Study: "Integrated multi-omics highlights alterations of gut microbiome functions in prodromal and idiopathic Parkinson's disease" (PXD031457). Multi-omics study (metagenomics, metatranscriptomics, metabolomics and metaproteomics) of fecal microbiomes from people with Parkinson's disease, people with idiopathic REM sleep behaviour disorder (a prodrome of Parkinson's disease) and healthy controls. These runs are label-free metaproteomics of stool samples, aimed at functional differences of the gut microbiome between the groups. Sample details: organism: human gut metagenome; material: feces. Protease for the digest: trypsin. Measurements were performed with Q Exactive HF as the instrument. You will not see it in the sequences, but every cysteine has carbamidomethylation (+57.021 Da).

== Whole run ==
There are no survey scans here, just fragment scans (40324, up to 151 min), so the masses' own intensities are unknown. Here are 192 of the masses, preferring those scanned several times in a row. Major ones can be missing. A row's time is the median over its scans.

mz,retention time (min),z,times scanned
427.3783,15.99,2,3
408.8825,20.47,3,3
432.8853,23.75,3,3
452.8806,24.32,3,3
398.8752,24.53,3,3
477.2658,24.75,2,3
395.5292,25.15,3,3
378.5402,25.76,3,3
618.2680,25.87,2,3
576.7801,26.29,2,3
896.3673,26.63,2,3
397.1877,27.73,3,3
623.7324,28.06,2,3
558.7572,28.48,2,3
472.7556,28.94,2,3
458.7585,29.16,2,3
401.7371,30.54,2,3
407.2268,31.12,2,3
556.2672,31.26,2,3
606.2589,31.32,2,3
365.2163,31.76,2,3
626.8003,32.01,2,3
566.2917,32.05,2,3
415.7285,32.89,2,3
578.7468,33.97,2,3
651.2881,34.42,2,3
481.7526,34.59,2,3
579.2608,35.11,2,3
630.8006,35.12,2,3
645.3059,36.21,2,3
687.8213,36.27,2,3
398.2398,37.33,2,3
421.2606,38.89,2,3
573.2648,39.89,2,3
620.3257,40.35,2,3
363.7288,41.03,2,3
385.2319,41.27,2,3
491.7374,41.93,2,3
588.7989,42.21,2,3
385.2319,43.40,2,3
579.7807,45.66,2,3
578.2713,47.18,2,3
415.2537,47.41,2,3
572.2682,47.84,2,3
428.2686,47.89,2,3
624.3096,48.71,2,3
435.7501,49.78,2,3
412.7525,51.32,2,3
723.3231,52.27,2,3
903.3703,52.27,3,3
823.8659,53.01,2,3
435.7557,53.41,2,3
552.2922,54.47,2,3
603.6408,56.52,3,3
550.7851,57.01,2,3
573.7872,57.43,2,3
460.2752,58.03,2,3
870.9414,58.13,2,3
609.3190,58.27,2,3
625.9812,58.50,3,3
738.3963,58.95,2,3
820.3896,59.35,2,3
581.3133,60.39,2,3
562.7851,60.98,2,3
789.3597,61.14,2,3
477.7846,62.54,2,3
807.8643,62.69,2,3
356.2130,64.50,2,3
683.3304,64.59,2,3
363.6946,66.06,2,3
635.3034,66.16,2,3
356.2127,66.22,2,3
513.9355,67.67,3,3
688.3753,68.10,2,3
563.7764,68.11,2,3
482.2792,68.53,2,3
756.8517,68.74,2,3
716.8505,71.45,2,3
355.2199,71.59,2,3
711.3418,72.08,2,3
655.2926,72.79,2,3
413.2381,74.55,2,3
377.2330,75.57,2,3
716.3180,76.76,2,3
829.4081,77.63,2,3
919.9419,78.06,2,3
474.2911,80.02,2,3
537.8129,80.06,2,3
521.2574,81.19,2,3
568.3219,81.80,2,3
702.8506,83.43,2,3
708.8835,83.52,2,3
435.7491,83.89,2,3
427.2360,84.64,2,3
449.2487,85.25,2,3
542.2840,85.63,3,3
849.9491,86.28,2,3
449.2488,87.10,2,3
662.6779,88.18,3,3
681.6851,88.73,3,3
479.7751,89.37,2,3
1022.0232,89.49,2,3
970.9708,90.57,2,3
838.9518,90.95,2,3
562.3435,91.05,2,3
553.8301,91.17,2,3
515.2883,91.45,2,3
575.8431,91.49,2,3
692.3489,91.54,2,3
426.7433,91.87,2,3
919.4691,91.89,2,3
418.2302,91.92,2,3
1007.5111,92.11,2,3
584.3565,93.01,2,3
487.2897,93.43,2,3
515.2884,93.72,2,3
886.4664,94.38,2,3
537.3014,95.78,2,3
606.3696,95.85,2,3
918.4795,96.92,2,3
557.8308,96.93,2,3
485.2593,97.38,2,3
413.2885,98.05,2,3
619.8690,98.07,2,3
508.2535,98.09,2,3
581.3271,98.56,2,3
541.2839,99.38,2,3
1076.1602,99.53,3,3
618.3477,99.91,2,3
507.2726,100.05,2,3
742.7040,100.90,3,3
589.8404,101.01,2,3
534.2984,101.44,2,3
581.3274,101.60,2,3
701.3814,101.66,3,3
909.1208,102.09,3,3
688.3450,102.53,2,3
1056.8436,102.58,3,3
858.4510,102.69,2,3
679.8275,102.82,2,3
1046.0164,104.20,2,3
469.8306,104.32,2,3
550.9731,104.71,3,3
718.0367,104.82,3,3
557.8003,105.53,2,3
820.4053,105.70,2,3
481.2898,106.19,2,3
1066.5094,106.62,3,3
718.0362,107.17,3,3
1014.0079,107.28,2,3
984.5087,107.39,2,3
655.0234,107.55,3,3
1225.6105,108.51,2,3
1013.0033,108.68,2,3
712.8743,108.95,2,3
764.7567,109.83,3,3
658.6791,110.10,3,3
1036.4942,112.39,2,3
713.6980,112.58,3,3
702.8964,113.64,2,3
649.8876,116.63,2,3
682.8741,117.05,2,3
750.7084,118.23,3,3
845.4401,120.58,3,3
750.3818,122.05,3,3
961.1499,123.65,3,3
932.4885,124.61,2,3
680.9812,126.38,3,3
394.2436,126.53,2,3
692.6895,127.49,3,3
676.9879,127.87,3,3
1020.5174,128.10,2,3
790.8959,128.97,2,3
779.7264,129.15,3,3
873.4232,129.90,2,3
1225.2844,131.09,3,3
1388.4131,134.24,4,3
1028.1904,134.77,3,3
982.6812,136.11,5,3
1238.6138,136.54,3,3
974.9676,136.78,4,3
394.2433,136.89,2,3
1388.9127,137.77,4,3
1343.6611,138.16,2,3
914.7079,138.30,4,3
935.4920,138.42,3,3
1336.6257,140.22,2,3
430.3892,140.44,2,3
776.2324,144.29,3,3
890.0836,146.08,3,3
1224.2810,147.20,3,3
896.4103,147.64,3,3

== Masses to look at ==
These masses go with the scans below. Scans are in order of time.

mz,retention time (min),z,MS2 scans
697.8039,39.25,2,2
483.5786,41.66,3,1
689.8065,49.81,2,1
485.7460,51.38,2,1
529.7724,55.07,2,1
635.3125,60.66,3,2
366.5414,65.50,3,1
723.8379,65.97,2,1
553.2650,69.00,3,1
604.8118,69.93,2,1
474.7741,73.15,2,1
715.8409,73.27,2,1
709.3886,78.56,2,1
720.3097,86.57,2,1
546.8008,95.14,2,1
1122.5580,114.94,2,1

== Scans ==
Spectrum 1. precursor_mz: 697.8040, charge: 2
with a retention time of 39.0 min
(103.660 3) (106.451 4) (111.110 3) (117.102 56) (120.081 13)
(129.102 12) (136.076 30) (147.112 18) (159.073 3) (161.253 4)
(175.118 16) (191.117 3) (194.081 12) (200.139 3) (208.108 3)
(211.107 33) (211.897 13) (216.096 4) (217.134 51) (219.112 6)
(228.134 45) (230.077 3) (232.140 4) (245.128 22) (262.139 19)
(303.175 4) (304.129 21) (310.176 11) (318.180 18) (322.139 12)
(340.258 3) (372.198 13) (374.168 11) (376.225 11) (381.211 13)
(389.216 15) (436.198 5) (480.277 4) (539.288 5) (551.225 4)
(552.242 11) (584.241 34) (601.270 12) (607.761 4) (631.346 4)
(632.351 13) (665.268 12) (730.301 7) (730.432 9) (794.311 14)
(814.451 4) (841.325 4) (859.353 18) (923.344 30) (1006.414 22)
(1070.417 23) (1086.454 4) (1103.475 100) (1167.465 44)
Ions assigned: 120.08 (F immonium); 175.12 (y(1)); 200.14 (a(2)); 211.11 (b(2)-NH3); 228.13 (b(2)); 372.20 (y(3)-CH4SO); 374.17 (PFE internal); 436.20 (y(3)); 551.23 (y(4)); 552.24 (y(9)-CH4SO^2+); 584.24 (y(9)^2+); 601.27 (y(5)-CH4SO); 665.27 (y(5)); 730.30 (y(6)-CH4SO); 794.31 (y(6)); 859.35 (y(7)-CH4SO); 923.34 (y(7)); 1006.41 (y(8)-CH4SO); 1070.42 (y(8)); 1103.48 (y(9)-CH4SO); 1167.47 (y(9))
Putative peptide: VQPFEENDM(ox)NR (confidence 0.99)

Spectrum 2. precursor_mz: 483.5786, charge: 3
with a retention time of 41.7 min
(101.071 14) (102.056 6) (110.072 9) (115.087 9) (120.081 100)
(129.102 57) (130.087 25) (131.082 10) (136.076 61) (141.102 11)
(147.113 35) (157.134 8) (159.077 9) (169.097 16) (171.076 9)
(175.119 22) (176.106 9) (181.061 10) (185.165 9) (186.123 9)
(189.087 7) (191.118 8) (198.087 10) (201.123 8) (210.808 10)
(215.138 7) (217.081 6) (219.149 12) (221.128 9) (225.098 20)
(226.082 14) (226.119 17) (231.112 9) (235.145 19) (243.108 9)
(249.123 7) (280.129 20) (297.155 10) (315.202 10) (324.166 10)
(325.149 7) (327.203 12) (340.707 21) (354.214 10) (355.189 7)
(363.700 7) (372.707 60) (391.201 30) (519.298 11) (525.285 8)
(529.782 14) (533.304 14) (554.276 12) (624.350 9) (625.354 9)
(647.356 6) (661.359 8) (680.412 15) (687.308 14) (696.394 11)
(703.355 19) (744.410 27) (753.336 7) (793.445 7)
Ions assigned: 101.07 (a(1)); 120.08 (F immonium); 129.10 (y(1)-H2O); 130.09 (y(1)-NH3); 147.11 (y(1)); 189.09 (TD-CO internal); 217.08 (TD internal); 221.13 (FT-CO internal); 225.10 (b(2)-H2O); 226.08 (b(2)-NH3); 226.12 (PQ internal); 231.11 (FT-H2O internal); 243.11 (b(2)); 249.12 (FT internal); 324.17 (b(3)-H2O); 325.15 (b(3)-NH3); 327.20 (y(3)-CH4SO); 340.71 (y(6)-CH4SO^2+); 354.21 (PQK internal); 372.71 (y(6)^2+); 391.20 (y(3)); 519.30 (y(4)); 554.28 (y(9)^2+); 647.36 (y(5)); 680.41 (y(6)-CH4SO); 687.31 (b(6)-H2O); 744.41 (y(6))
Putative peptide: QNVFTDPQKPM(ox)K (confidence 0.99)

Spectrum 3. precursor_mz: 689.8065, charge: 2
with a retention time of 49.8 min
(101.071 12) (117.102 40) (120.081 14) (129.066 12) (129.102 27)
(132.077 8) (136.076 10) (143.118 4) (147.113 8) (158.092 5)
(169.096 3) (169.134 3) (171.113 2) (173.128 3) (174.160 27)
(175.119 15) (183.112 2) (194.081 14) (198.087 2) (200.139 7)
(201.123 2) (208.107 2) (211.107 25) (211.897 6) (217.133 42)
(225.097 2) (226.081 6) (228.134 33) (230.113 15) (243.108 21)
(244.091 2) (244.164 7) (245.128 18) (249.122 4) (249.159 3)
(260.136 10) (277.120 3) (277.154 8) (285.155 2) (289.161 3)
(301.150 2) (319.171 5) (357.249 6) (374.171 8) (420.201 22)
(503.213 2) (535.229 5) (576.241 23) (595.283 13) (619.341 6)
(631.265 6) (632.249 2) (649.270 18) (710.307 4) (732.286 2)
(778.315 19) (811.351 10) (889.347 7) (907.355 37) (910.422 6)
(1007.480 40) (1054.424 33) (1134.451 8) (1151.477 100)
Compared with scan 1, the neutral mass is about 15.99 Da lighter. The peaks in common include that scan's b(2) and y(1). Moved by the same mass: that scan's y(3) to 420.20, y(4) to 535.23, y(5) to 649.27, y(6) to 778.32, y(7) to 907.36.
Ions assigned: 101.07 (Q immonium); 120.08 (F immonium); 158.09 (y(1)-NH3); 175.12 (y(1)); 200.14 (a(2)); 211.11 (b(2)-NH3); 217.13 (PF-CO internal); 226.08 (EN-H2O internal); 228.13 (b(2)); 244.09 (EN internal); 245.13 (PF internal); 249.12 (FE-CO internal); 277.12 (FE internal); 289.16 (y(2)); 374.17 (PFE internal); 420.20 (y(3)); 503.21 (PFEE internal); 535.23 (y(4)); 576.24 (y(9)^2+); 631.27 (y(5)-H2O); 632.25 (y(5)-NH3); 649.27 (y(5)); 732.29 (PFEEND internal); 778.32 (y(6)); 889.35 (y(7)-H2O); 907.36 (y(7)); 1054.42 (y(8)); 1134.45 (y(9)-NH3); 1151.48 (y(9))
Putative peptide: VQPFEENDMNR (confidence 0.99)

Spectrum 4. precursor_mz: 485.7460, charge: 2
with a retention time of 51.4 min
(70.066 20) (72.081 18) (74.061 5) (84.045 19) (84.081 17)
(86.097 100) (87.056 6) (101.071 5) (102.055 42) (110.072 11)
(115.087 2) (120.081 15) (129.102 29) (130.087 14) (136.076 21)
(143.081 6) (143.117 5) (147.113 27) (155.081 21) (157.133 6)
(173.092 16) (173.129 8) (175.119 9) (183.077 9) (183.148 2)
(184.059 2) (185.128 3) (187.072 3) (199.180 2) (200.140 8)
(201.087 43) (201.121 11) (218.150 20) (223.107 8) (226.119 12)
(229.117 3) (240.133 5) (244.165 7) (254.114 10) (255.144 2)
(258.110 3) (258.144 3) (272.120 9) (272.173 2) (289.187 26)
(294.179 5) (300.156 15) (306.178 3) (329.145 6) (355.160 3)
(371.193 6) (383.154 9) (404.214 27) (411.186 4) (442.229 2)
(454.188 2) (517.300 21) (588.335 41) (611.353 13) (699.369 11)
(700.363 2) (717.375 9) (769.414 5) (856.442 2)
Ions assigned: 84.05 (a(1)); 84.08 (K-NH3 immonium); 86.10 (L/I immonium); 101.07 (Q immonium); 102.06 (E immonium); 115.09 (AA-CO internal); 129.10 (y(1)-H2O); 130.09 (y(1)-NH3); 143.08 (AA internal); 147.11 (y(1)); 155.08 (a(2)); 157.13 (AL-CO internal); 173.09 (AE-CO internal); 183.08 (b(2)); 185.13 (AL internal); 187.07 (DA internal); 200.14 (y(2)-H2O); 201.09 (AE internal); 201.12 (y(2)-NH3); 218.15 (y(2)); 226.12 (a(3)); 229.12 (LD internal); 254.11 (b(3)); 258.11 (DAA internal); 272.12 (AAE internal); 289.19 (y(3)); 300.16 (ALD internal); 355.16 (a(4)); 371.19 (ALDA internal); 383.15 (b(4)); 404.21 (y(4)); 454.19 (b(5)); 517.30 (y(5)); 588.34 (y(6)); 699.37 (y(7)-H2O); 700.36 (y(7)-H2O iso1); 717.38 (y(7))
Putative peptide: (pyro)-QAAEALDAAK (confidence 0.99)

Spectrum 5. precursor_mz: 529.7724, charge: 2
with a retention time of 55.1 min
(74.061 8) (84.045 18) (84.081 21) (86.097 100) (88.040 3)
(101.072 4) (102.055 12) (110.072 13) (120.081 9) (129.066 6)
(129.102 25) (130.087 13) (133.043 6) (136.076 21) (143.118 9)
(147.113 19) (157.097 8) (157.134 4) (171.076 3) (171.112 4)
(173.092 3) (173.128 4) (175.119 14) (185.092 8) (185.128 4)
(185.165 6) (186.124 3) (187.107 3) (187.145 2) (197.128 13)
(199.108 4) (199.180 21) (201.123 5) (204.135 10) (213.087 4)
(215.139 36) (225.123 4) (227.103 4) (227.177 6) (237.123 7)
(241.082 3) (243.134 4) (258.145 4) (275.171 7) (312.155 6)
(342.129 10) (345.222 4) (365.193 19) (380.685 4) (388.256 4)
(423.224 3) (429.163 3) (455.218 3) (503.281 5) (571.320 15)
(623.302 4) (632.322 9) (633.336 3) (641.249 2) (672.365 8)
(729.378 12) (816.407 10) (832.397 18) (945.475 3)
Ions assigned: 84.05 (E-H2O immonium); 84.08 (K-NH3 immonium); 86.10 (L/I immonium); 88.04 (D immonium); 101.07 (AG-CO internal); 102.06 (a(1)); 129.07 (AG internal); 129.10 (y(1)-H2O); 130.09 (y(1)-NH3); 147.11 (y(1)); 157.10 (SP-CO internal); 157.13 (LA-CO internal); 173.13 (IS-CO internal); 185.09 (SP internal); 185.13 (LA internal); 186.12 (y(2)-H2O); 187.11 (y(2)-NH3); 199.11 (PE-CO internal); 201.12 (IS internal); 204.14 (y(2)); 215.14 (a(2)); 225.12 (b(2)-H2O); 227.10 (PE internal); 243.13 (b(2)); 258.15 (y(3)-NH3); 275.17 (y(3)); 312.16 (b(3)-H2O); 342.13 (PED internal); 365.19 (y(7)^2+); 388.26 (y(4)); 429.16 (SPED internal); 455.22 (PEDL internal); 503.28 (y(5)); 632.32 (y(6)); 729.38 (y(7)); 816.41 (y(8))
Putative peptide: EISPEDLAGK (confidence 0.99)

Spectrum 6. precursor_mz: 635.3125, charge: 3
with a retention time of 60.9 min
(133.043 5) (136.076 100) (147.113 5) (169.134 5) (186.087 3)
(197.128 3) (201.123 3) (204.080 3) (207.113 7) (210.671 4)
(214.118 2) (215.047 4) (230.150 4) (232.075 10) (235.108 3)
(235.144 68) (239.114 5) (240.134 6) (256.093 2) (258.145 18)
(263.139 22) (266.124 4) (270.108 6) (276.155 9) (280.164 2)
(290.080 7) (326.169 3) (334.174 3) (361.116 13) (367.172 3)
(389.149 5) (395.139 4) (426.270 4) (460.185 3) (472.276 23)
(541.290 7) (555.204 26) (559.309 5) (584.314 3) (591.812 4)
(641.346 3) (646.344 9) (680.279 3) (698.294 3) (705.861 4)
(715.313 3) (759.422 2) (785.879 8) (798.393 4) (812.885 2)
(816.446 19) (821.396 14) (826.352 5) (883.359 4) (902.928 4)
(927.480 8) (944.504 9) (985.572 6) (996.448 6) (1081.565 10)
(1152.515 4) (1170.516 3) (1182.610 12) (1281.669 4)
Ions assigned: 133.04 (C(cam) immonium); 136.08 (Y immonium); 147.11 (y(1)); 169.13 (PV-CO internal); 186.09 (QG internal); 197.13 (PV internal); 201.12 (VT internal); 204.08 (AC-CO internal); 207.11 (YA-CO internal); 232.08 (AC internal); 235.11 (YA internal); 235.14 (a(2)); 239.11 (TH internal); 258.15 (y(2)-H2O); 263.14 (b(2)); 266.12 (HQ internal); 276.16 (y(2)); 290.08 (CE internal); 326.17 (PVT(fo) internal); 334.17 (b(3)); 361.12 (ACE internal); 367.17 (THQ internal); 389.15 (CEV internal); 395.14 (YAC internal); 460.19 (ACEV internal); 472.28 (y(4)); 541.29 (y(10)^2+); 559.31 (y(5)); 591.81 (y(11)^2+); 641.35 (y(12)^2+); 646.34 (y(6)); 705.86 (y(13)^2+); 759.42 (y(7)); 785.88 (y(14)^2+); 812.89 (y(15)-NH3^2+); 816.45 (y(8)); 821.40 (y(15)^2+); 902.93 (y(16)^2+); 927.48 (y(9)-NH3); 944.50 (y(9)); 1081.57 (y(10)); 1182.61 (y(11)); 1281.67 (y(12))
Putative peptide: VYACEVTHQGLSSPVT(fo)K (confidence 0.90)

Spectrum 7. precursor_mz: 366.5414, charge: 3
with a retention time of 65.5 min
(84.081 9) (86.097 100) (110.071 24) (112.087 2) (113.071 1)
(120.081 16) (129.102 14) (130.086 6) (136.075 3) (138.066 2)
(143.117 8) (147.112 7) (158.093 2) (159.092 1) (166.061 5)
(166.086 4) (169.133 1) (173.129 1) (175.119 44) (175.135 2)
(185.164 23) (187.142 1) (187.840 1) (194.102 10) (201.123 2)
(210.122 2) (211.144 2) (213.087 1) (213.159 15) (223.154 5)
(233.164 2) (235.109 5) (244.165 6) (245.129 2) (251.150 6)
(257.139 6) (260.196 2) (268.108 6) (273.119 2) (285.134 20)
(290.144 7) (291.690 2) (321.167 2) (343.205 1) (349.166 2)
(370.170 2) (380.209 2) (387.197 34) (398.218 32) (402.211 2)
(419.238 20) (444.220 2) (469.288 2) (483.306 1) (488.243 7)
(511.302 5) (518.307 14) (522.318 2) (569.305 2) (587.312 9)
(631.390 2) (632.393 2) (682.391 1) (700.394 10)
Ions assigned: 86.10 (L/I immonium); 110.07 (H immonium); 112.09 (R-NH3 immonium); 120.08 (F immonium); 158.09 (y(1)-NH3); 173.13 (VT-CO internal); 175.12 (y(1)); 185.16 (IV-CO internal); 194.10 (y(3)^2+); 201.12 (VT internal); 213.09 (PD internal); 213.16 (IV internal); 223.15 (HI-CO internal); 233.16 (a(2)); 251.15 (HI internal); 257.14 (FH-CO internal); 273.12 (y(2)-NH3); 285.13 (FH internal); 290.14 (y(2)); 370.17 (y(3)-NH3); 380.21 (b(3)-H2O); 387.20 (y(3)); 398.22 (b(3)); 483.31 (a(4)); 488.24 (y(4)); 511.30 (b(4)); 569.31 (y(5)-H2O); 587.31 (y(5)); 682.39 (y(6)-H2O); 700.39 (y(6))
Putative peptide: LFHIVTPDR (confidence 0.99)

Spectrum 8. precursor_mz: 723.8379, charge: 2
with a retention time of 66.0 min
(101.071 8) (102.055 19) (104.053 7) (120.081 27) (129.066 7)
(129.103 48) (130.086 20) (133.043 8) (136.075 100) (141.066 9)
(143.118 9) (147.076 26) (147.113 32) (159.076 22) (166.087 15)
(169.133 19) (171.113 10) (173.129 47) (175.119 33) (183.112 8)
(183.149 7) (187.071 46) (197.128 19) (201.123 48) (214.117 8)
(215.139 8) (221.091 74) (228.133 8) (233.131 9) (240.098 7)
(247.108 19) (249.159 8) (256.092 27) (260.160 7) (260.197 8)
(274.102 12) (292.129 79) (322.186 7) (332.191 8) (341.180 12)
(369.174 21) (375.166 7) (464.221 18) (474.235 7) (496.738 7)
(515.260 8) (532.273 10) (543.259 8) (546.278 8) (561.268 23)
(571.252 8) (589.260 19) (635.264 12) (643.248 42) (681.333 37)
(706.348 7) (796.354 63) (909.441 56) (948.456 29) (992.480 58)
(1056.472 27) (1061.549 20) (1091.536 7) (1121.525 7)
Ions assigned: 104.05 (M immonium); 120.08 (F immonium); 136.08 (Y immonium); 175.12 (y(1)); 221.09 (b(2)); 228.13 (GAV internal); 292.13 (b(3)); 322.19 (y(2)); 375.17 (GAVM(ox) internal); 474.24 (b(5)-CH4SO); 681.33 (y(6)); 796.35 (y(7)); 909.44 (y(8)); 992.48 (y(9)-CH4SO); 1056.47 (y(9)); 1091.54 (y(10)-CH4SO)
Putative peptide: YGAVM(ox)IDNSSAFR (confidence 0.99)

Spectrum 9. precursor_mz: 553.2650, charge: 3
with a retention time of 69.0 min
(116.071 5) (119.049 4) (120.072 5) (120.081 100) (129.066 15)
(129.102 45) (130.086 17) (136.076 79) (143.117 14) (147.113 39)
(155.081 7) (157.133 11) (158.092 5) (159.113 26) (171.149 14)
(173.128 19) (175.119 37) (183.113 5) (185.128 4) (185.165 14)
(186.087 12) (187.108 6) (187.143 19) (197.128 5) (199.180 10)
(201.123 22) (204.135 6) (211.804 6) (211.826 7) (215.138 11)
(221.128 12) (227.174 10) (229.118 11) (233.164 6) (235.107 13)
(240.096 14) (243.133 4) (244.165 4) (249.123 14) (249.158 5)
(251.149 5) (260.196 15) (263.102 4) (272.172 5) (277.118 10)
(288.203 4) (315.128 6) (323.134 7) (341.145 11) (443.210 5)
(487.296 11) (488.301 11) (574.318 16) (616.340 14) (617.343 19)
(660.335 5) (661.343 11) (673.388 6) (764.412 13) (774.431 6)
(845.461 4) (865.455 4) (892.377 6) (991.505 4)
Ions assigned: none made
Putative peptide: unassigned

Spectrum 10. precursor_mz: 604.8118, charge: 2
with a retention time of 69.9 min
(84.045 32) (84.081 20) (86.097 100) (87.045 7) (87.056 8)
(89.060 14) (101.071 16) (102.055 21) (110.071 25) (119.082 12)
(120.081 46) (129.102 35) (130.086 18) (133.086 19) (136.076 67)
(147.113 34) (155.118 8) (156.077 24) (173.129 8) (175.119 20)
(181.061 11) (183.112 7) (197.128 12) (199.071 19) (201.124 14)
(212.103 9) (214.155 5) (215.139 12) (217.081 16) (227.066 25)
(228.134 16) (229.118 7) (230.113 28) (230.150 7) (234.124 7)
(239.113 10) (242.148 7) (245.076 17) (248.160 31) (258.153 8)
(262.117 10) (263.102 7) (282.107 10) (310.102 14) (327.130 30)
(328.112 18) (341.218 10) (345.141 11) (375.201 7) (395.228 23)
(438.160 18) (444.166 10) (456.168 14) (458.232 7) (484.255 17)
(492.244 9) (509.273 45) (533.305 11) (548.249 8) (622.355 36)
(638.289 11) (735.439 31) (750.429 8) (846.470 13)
Ions assigned: 84.05 (E-H2O immonium); 84.08 (K-NH3 immonium); 86.10 (L/I immonium); 87.06 (N immonium); 101.07 (Q immonium); 102.06 (a(1)); 120.08 (F immonium); 129.10 (y(1)-H2O); 130.09 (y(1)-NH3); 147.11 (y(1)); 212.10 (TQ-H2O internal); 214.16 (QL-CO internal); 217.08 (a(2)); 227.07 (b(2)-H2O); 228.13 (IN internal); 230.11 (TQ internal); 230.15 (y(2)-H2O); 234.12 (NF-CO internal); 242.15 (QL internal); 245.08 (b(2)); 248.16 (y(2)); 262.12 (NF internal); 327.13 (DTQ-H2O internal); 328.11 (b(3)-H2O); 341.22 (LIN internal); 345.14 (DTQ internal); 375.20 (INF internal); 395.23 (y(3)); 456.17 (b(4)-H2O); 492.24 (y(4)-NH3); 509.27 (y(4)); 622.36 (y(5)); 735.44 (y(6)); 846.47 (y(7)-NH3)
Putative peptide: EDTQLINFTK (confidence 0.99)

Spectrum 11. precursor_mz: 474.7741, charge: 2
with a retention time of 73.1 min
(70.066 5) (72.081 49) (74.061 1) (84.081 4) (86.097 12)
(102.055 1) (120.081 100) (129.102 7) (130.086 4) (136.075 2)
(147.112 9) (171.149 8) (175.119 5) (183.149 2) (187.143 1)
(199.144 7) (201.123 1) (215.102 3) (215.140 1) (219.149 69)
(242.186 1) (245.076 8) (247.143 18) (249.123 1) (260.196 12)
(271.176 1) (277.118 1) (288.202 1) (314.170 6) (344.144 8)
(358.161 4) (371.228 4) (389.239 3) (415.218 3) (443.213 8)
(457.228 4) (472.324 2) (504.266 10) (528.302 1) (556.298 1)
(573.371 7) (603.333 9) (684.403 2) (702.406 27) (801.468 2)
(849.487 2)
Ions assigned: 72.08 (V immonium); 84.08 (K-NH3 immonium); 86.10 (L/I immonium); 102.06 (E immonium); 120.08 (F immonium); 129.10 (y(1)-H2O); 130.09 (y(1)-NH3); 147.11 (y(1)); 171.15 (VV-CO internal); 199.14 (VV internal); 215.10 (VD internal); 219.15 (a(2)); 242.19 (y(2)-H2O); 245.08 (DE internal); 247.14 (b(2)); 260.20 (y(2)); 314.17 (VVD internal); 344.14 (VDE internal); 358.16 (DEL internal); 371.23 (y(3)-H2O); 389.24 (y(3)); 443.21 (VVDE internal); 457.23 (VDEL internal); 504.27 (y(4)); 603.33 (y(5)); 702.41 (y(6)); 801.47 (y(7))
Putative peptide: FVVVDELK (confidence 0.99)

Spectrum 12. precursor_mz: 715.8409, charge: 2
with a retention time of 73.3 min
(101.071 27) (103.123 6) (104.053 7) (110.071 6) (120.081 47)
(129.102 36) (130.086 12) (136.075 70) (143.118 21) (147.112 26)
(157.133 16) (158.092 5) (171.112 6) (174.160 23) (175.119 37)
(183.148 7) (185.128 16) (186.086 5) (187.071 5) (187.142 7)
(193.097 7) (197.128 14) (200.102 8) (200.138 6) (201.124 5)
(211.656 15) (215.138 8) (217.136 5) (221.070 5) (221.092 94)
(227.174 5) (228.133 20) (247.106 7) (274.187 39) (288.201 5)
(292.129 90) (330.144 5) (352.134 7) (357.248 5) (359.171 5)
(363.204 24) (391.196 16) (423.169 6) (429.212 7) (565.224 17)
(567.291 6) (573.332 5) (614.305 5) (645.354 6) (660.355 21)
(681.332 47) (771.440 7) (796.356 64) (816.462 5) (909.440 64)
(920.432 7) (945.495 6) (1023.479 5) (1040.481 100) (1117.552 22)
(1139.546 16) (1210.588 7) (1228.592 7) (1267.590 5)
Against scan 8, the neutral mass is about 15.99 Da lighter. The peaks in common include scan 8's b(2), b(3), y(1), y(6), y(7) and y(8). Shifted by that mass: that scan's y(9) to 1040.48.
Ions assigned: 104.05 (M immonium); 120.08 (F immonium); 136.08 (Y immonium); 143.12 (AV-CO internal); 158.09 (y(1)-NH3); 171.11 (AV internal); 175.12 (y(1)); 193.10 (a(2)); 221.09 (b(2)); 228.13 (GAV internal); 292.13 (b(3)); 359.17 (GAVM internal); 363.20 (a(4)); 391.20 (b(4)); 567.29 (y(5)); 681.33 (y(6)); 796.36 (y(7)); 909.44 (y(8)); 1040.48 (y(9)); 1139.55 (y(10)); 1210.59 (y(11))
Putative peptide: YGAVMIDNSSAFR (confidence 0.99)

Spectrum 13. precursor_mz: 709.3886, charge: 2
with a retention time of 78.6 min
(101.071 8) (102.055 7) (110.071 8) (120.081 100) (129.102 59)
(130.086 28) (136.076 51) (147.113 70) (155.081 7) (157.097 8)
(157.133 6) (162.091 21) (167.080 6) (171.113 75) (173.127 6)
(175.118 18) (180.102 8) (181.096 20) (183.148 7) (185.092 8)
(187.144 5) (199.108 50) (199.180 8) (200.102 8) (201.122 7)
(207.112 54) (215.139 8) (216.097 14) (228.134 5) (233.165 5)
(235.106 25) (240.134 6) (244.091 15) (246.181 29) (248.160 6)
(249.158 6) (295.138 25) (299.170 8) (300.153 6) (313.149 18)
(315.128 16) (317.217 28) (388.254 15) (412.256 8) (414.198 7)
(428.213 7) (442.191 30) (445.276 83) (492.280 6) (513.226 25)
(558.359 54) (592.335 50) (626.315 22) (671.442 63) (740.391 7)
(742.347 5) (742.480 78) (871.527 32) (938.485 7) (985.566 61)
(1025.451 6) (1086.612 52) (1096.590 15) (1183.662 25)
Ions assigned: 102.06 (E immonium); 120.08 (F immonium); 129.10 (y(1)-H2O); 130.09 (y(1)-NH3); 147.11 (y(1)); 157.10 (SP-CO internal); 167.08 (SP-H2O internal); 171.11 (IG internal); 181.10 (PT-H2O internal); 185.09 (SP internal); 199.11 (PT internal); 200.10 (GAA internal); 207.11 (a(2)); 216.10 (TN internal); 235.11 (b(2)); 244.09 (NE internal); 246.18 (y(2)); 295.14 (PTN-H2O internal); 299.17 (GAAV internal); 313.15 (PTN internal); 315.13 (NEA internal); 317.22 (y(3)); 388.25 (y(4)); 428.21 (NEAL internal); 442.19 (PTNE internal); 445.28 (y(5)); 513.23 (PTNEA internal); 558.36 (y(6)); 592.34 (y(12)^2+); 626.32 (PTNEAL internal); 671.44 (y(7)); 742.48 (y(8)); 871.53 (y(9)); 985.57 (y(10)); 1086.61 (y(11)); 1183.66 (y(12))
Putative peptide: FSPTNEALIGAAVK (confidence 0.99)

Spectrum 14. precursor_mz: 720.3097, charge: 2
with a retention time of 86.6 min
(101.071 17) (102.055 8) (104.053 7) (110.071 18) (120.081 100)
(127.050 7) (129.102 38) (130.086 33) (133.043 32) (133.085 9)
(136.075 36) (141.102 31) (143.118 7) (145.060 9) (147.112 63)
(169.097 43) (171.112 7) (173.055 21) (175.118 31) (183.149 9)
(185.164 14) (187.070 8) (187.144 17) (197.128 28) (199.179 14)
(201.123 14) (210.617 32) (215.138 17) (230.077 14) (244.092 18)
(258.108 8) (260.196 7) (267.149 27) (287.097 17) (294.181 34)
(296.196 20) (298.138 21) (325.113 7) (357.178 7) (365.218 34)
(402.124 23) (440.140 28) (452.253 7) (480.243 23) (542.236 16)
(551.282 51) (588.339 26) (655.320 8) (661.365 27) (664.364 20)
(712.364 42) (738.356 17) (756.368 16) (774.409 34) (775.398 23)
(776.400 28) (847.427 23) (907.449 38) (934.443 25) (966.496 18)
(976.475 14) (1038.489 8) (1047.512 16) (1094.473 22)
Ions assigned: 101.07 (Q immonium); 104.05 (M immonium); 120.08 (F immonium); 129.10 (y(1)-H2O); 130.09 (y(1)-NH3); 145.06 (a(2)); 147.11 (y(1)); 173.06 (b(2)); 258.11 (ADA internal); 287.10 (b(3)); 294.18 (y(2)); 357.18 (DQI internal); 365.22 (y(3)); 402.12 (b(4)); 480.24 (y(4)); 551.28 (y(5)); 664.36 (y(6)); 774.41 (y(7)-H2O); 775.40 (y(7)-NH3); 907.45 (y(8)); 1038.49 (y(9))
Putative peptide: DGNDMDQIADAFK (confidence 0.99)

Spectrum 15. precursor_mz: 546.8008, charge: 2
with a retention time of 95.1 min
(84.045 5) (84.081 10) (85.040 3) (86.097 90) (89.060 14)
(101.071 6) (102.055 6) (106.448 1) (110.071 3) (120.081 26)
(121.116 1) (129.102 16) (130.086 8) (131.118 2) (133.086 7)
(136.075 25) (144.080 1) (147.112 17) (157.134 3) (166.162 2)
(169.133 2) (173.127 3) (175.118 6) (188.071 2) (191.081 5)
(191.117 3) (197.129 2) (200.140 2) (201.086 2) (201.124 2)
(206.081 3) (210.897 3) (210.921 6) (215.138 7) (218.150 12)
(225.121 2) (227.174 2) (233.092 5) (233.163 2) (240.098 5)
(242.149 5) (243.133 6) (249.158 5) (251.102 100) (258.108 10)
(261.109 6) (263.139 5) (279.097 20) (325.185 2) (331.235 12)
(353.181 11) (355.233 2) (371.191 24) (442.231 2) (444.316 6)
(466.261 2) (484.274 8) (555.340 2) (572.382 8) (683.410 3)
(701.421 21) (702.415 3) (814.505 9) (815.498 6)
Ions assigned: 84.05 (E-H2O immonium); 84.08 (K-NH3 immonium); 86.10 (L/I immonium); 101.07 (Q immonium); 102.06 (E immonium); 129.10 (y(1)-H2O); 130.09 (y(1)-NH3); 136.08 (Y immonium); 147.11 (y(1)); 200.14 (y(2)-H2O); 201.12 (y(2)-NH3); 215.14 (IE-CO internal); 218.15 (y(2)); 225.12 (IE-H2O internal); 227.17 (LL internal); 240.10 (EQ-H2O internal); 242.15 (QL internal); 243.13 (IE internal); 251.10 (a(2)); 258.11 (EQ internal); 279.10 (b(2)); 331.24 (y(3)); 353.18 (IEQ-H2O internal); 355.23 (QLL internal); 371.19 (IEQ internal); 444.32 (y(4)); 484.27 (IEQL internal); 572.38 (y(5)); 683.41 (y(6)-H2O); 701.42 (y(6)); 702.42 (y(6) iso1); 814.51 (y(7)); 815.50 (y(7) iso1)
Putative peptide: DYIEQLLAK (confidence 0.99)

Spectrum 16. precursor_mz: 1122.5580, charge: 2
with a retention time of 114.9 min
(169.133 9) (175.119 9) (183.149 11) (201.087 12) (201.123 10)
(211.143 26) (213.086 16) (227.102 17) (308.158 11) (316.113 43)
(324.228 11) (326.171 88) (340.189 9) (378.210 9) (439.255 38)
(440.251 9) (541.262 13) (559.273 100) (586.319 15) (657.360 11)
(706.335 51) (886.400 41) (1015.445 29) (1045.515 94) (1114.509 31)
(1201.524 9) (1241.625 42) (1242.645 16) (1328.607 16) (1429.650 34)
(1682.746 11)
Ions assigned: 183.15 (PI-CO internal); 201.09 (EA internal); 201.12 (y(2)-NH3); 211.14 (PI internal); 213.09 (b(2)); 227.10 (PE internal); 308.16 (b(3)-H2O); 316.11 (DEA internal); 324.23 (PII internal); 326.17 (b(3)); 340.19 (PEI internal); 439.26 (b(4)); 440.25 (b(4) iso1); 541.26 (y(5)-H2O); 559.27 (y(5)); 586.32 (b(5)); 657.36 (b(6)); 706.34 (y(6)); 1045.52 (y(9)); 1241.63 (y(11)); 1242.65 (y(11) iso1)
Putative peptide: DPIIFACANPVPEIFPDEAK isolated at M+1 (confidence 0.90)

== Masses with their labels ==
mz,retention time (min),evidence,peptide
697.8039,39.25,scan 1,VQPFEENDM(ox)NR
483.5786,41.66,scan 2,QNVFTDPQKPM(ox)K
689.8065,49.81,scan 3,VQPFEENDMNR
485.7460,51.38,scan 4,(pyro)-QAAEALDAAK
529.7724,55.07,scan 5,EISPEDLAGK
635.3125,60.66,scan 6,VYACEVTHQGLSSPVT(fo)K
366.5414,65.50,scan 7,LFHIVTPDR
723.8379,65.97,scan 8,YGAVM(ox)IDNSSAFR
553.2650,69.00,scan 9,no label
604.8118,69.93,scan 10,EDTQLINFTK
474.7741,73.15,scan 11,FVVVDELK
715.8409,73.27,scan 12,YGAVMIDNSSAFR
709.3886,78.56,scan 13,FSPTNEALIGAAVK
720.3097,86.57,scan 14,DGNDMDQIADAFK
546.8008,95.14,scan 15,DYIEQLLAK
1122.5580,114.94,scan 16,DPIIFACANPVPEIFPDEAK isolated at M+1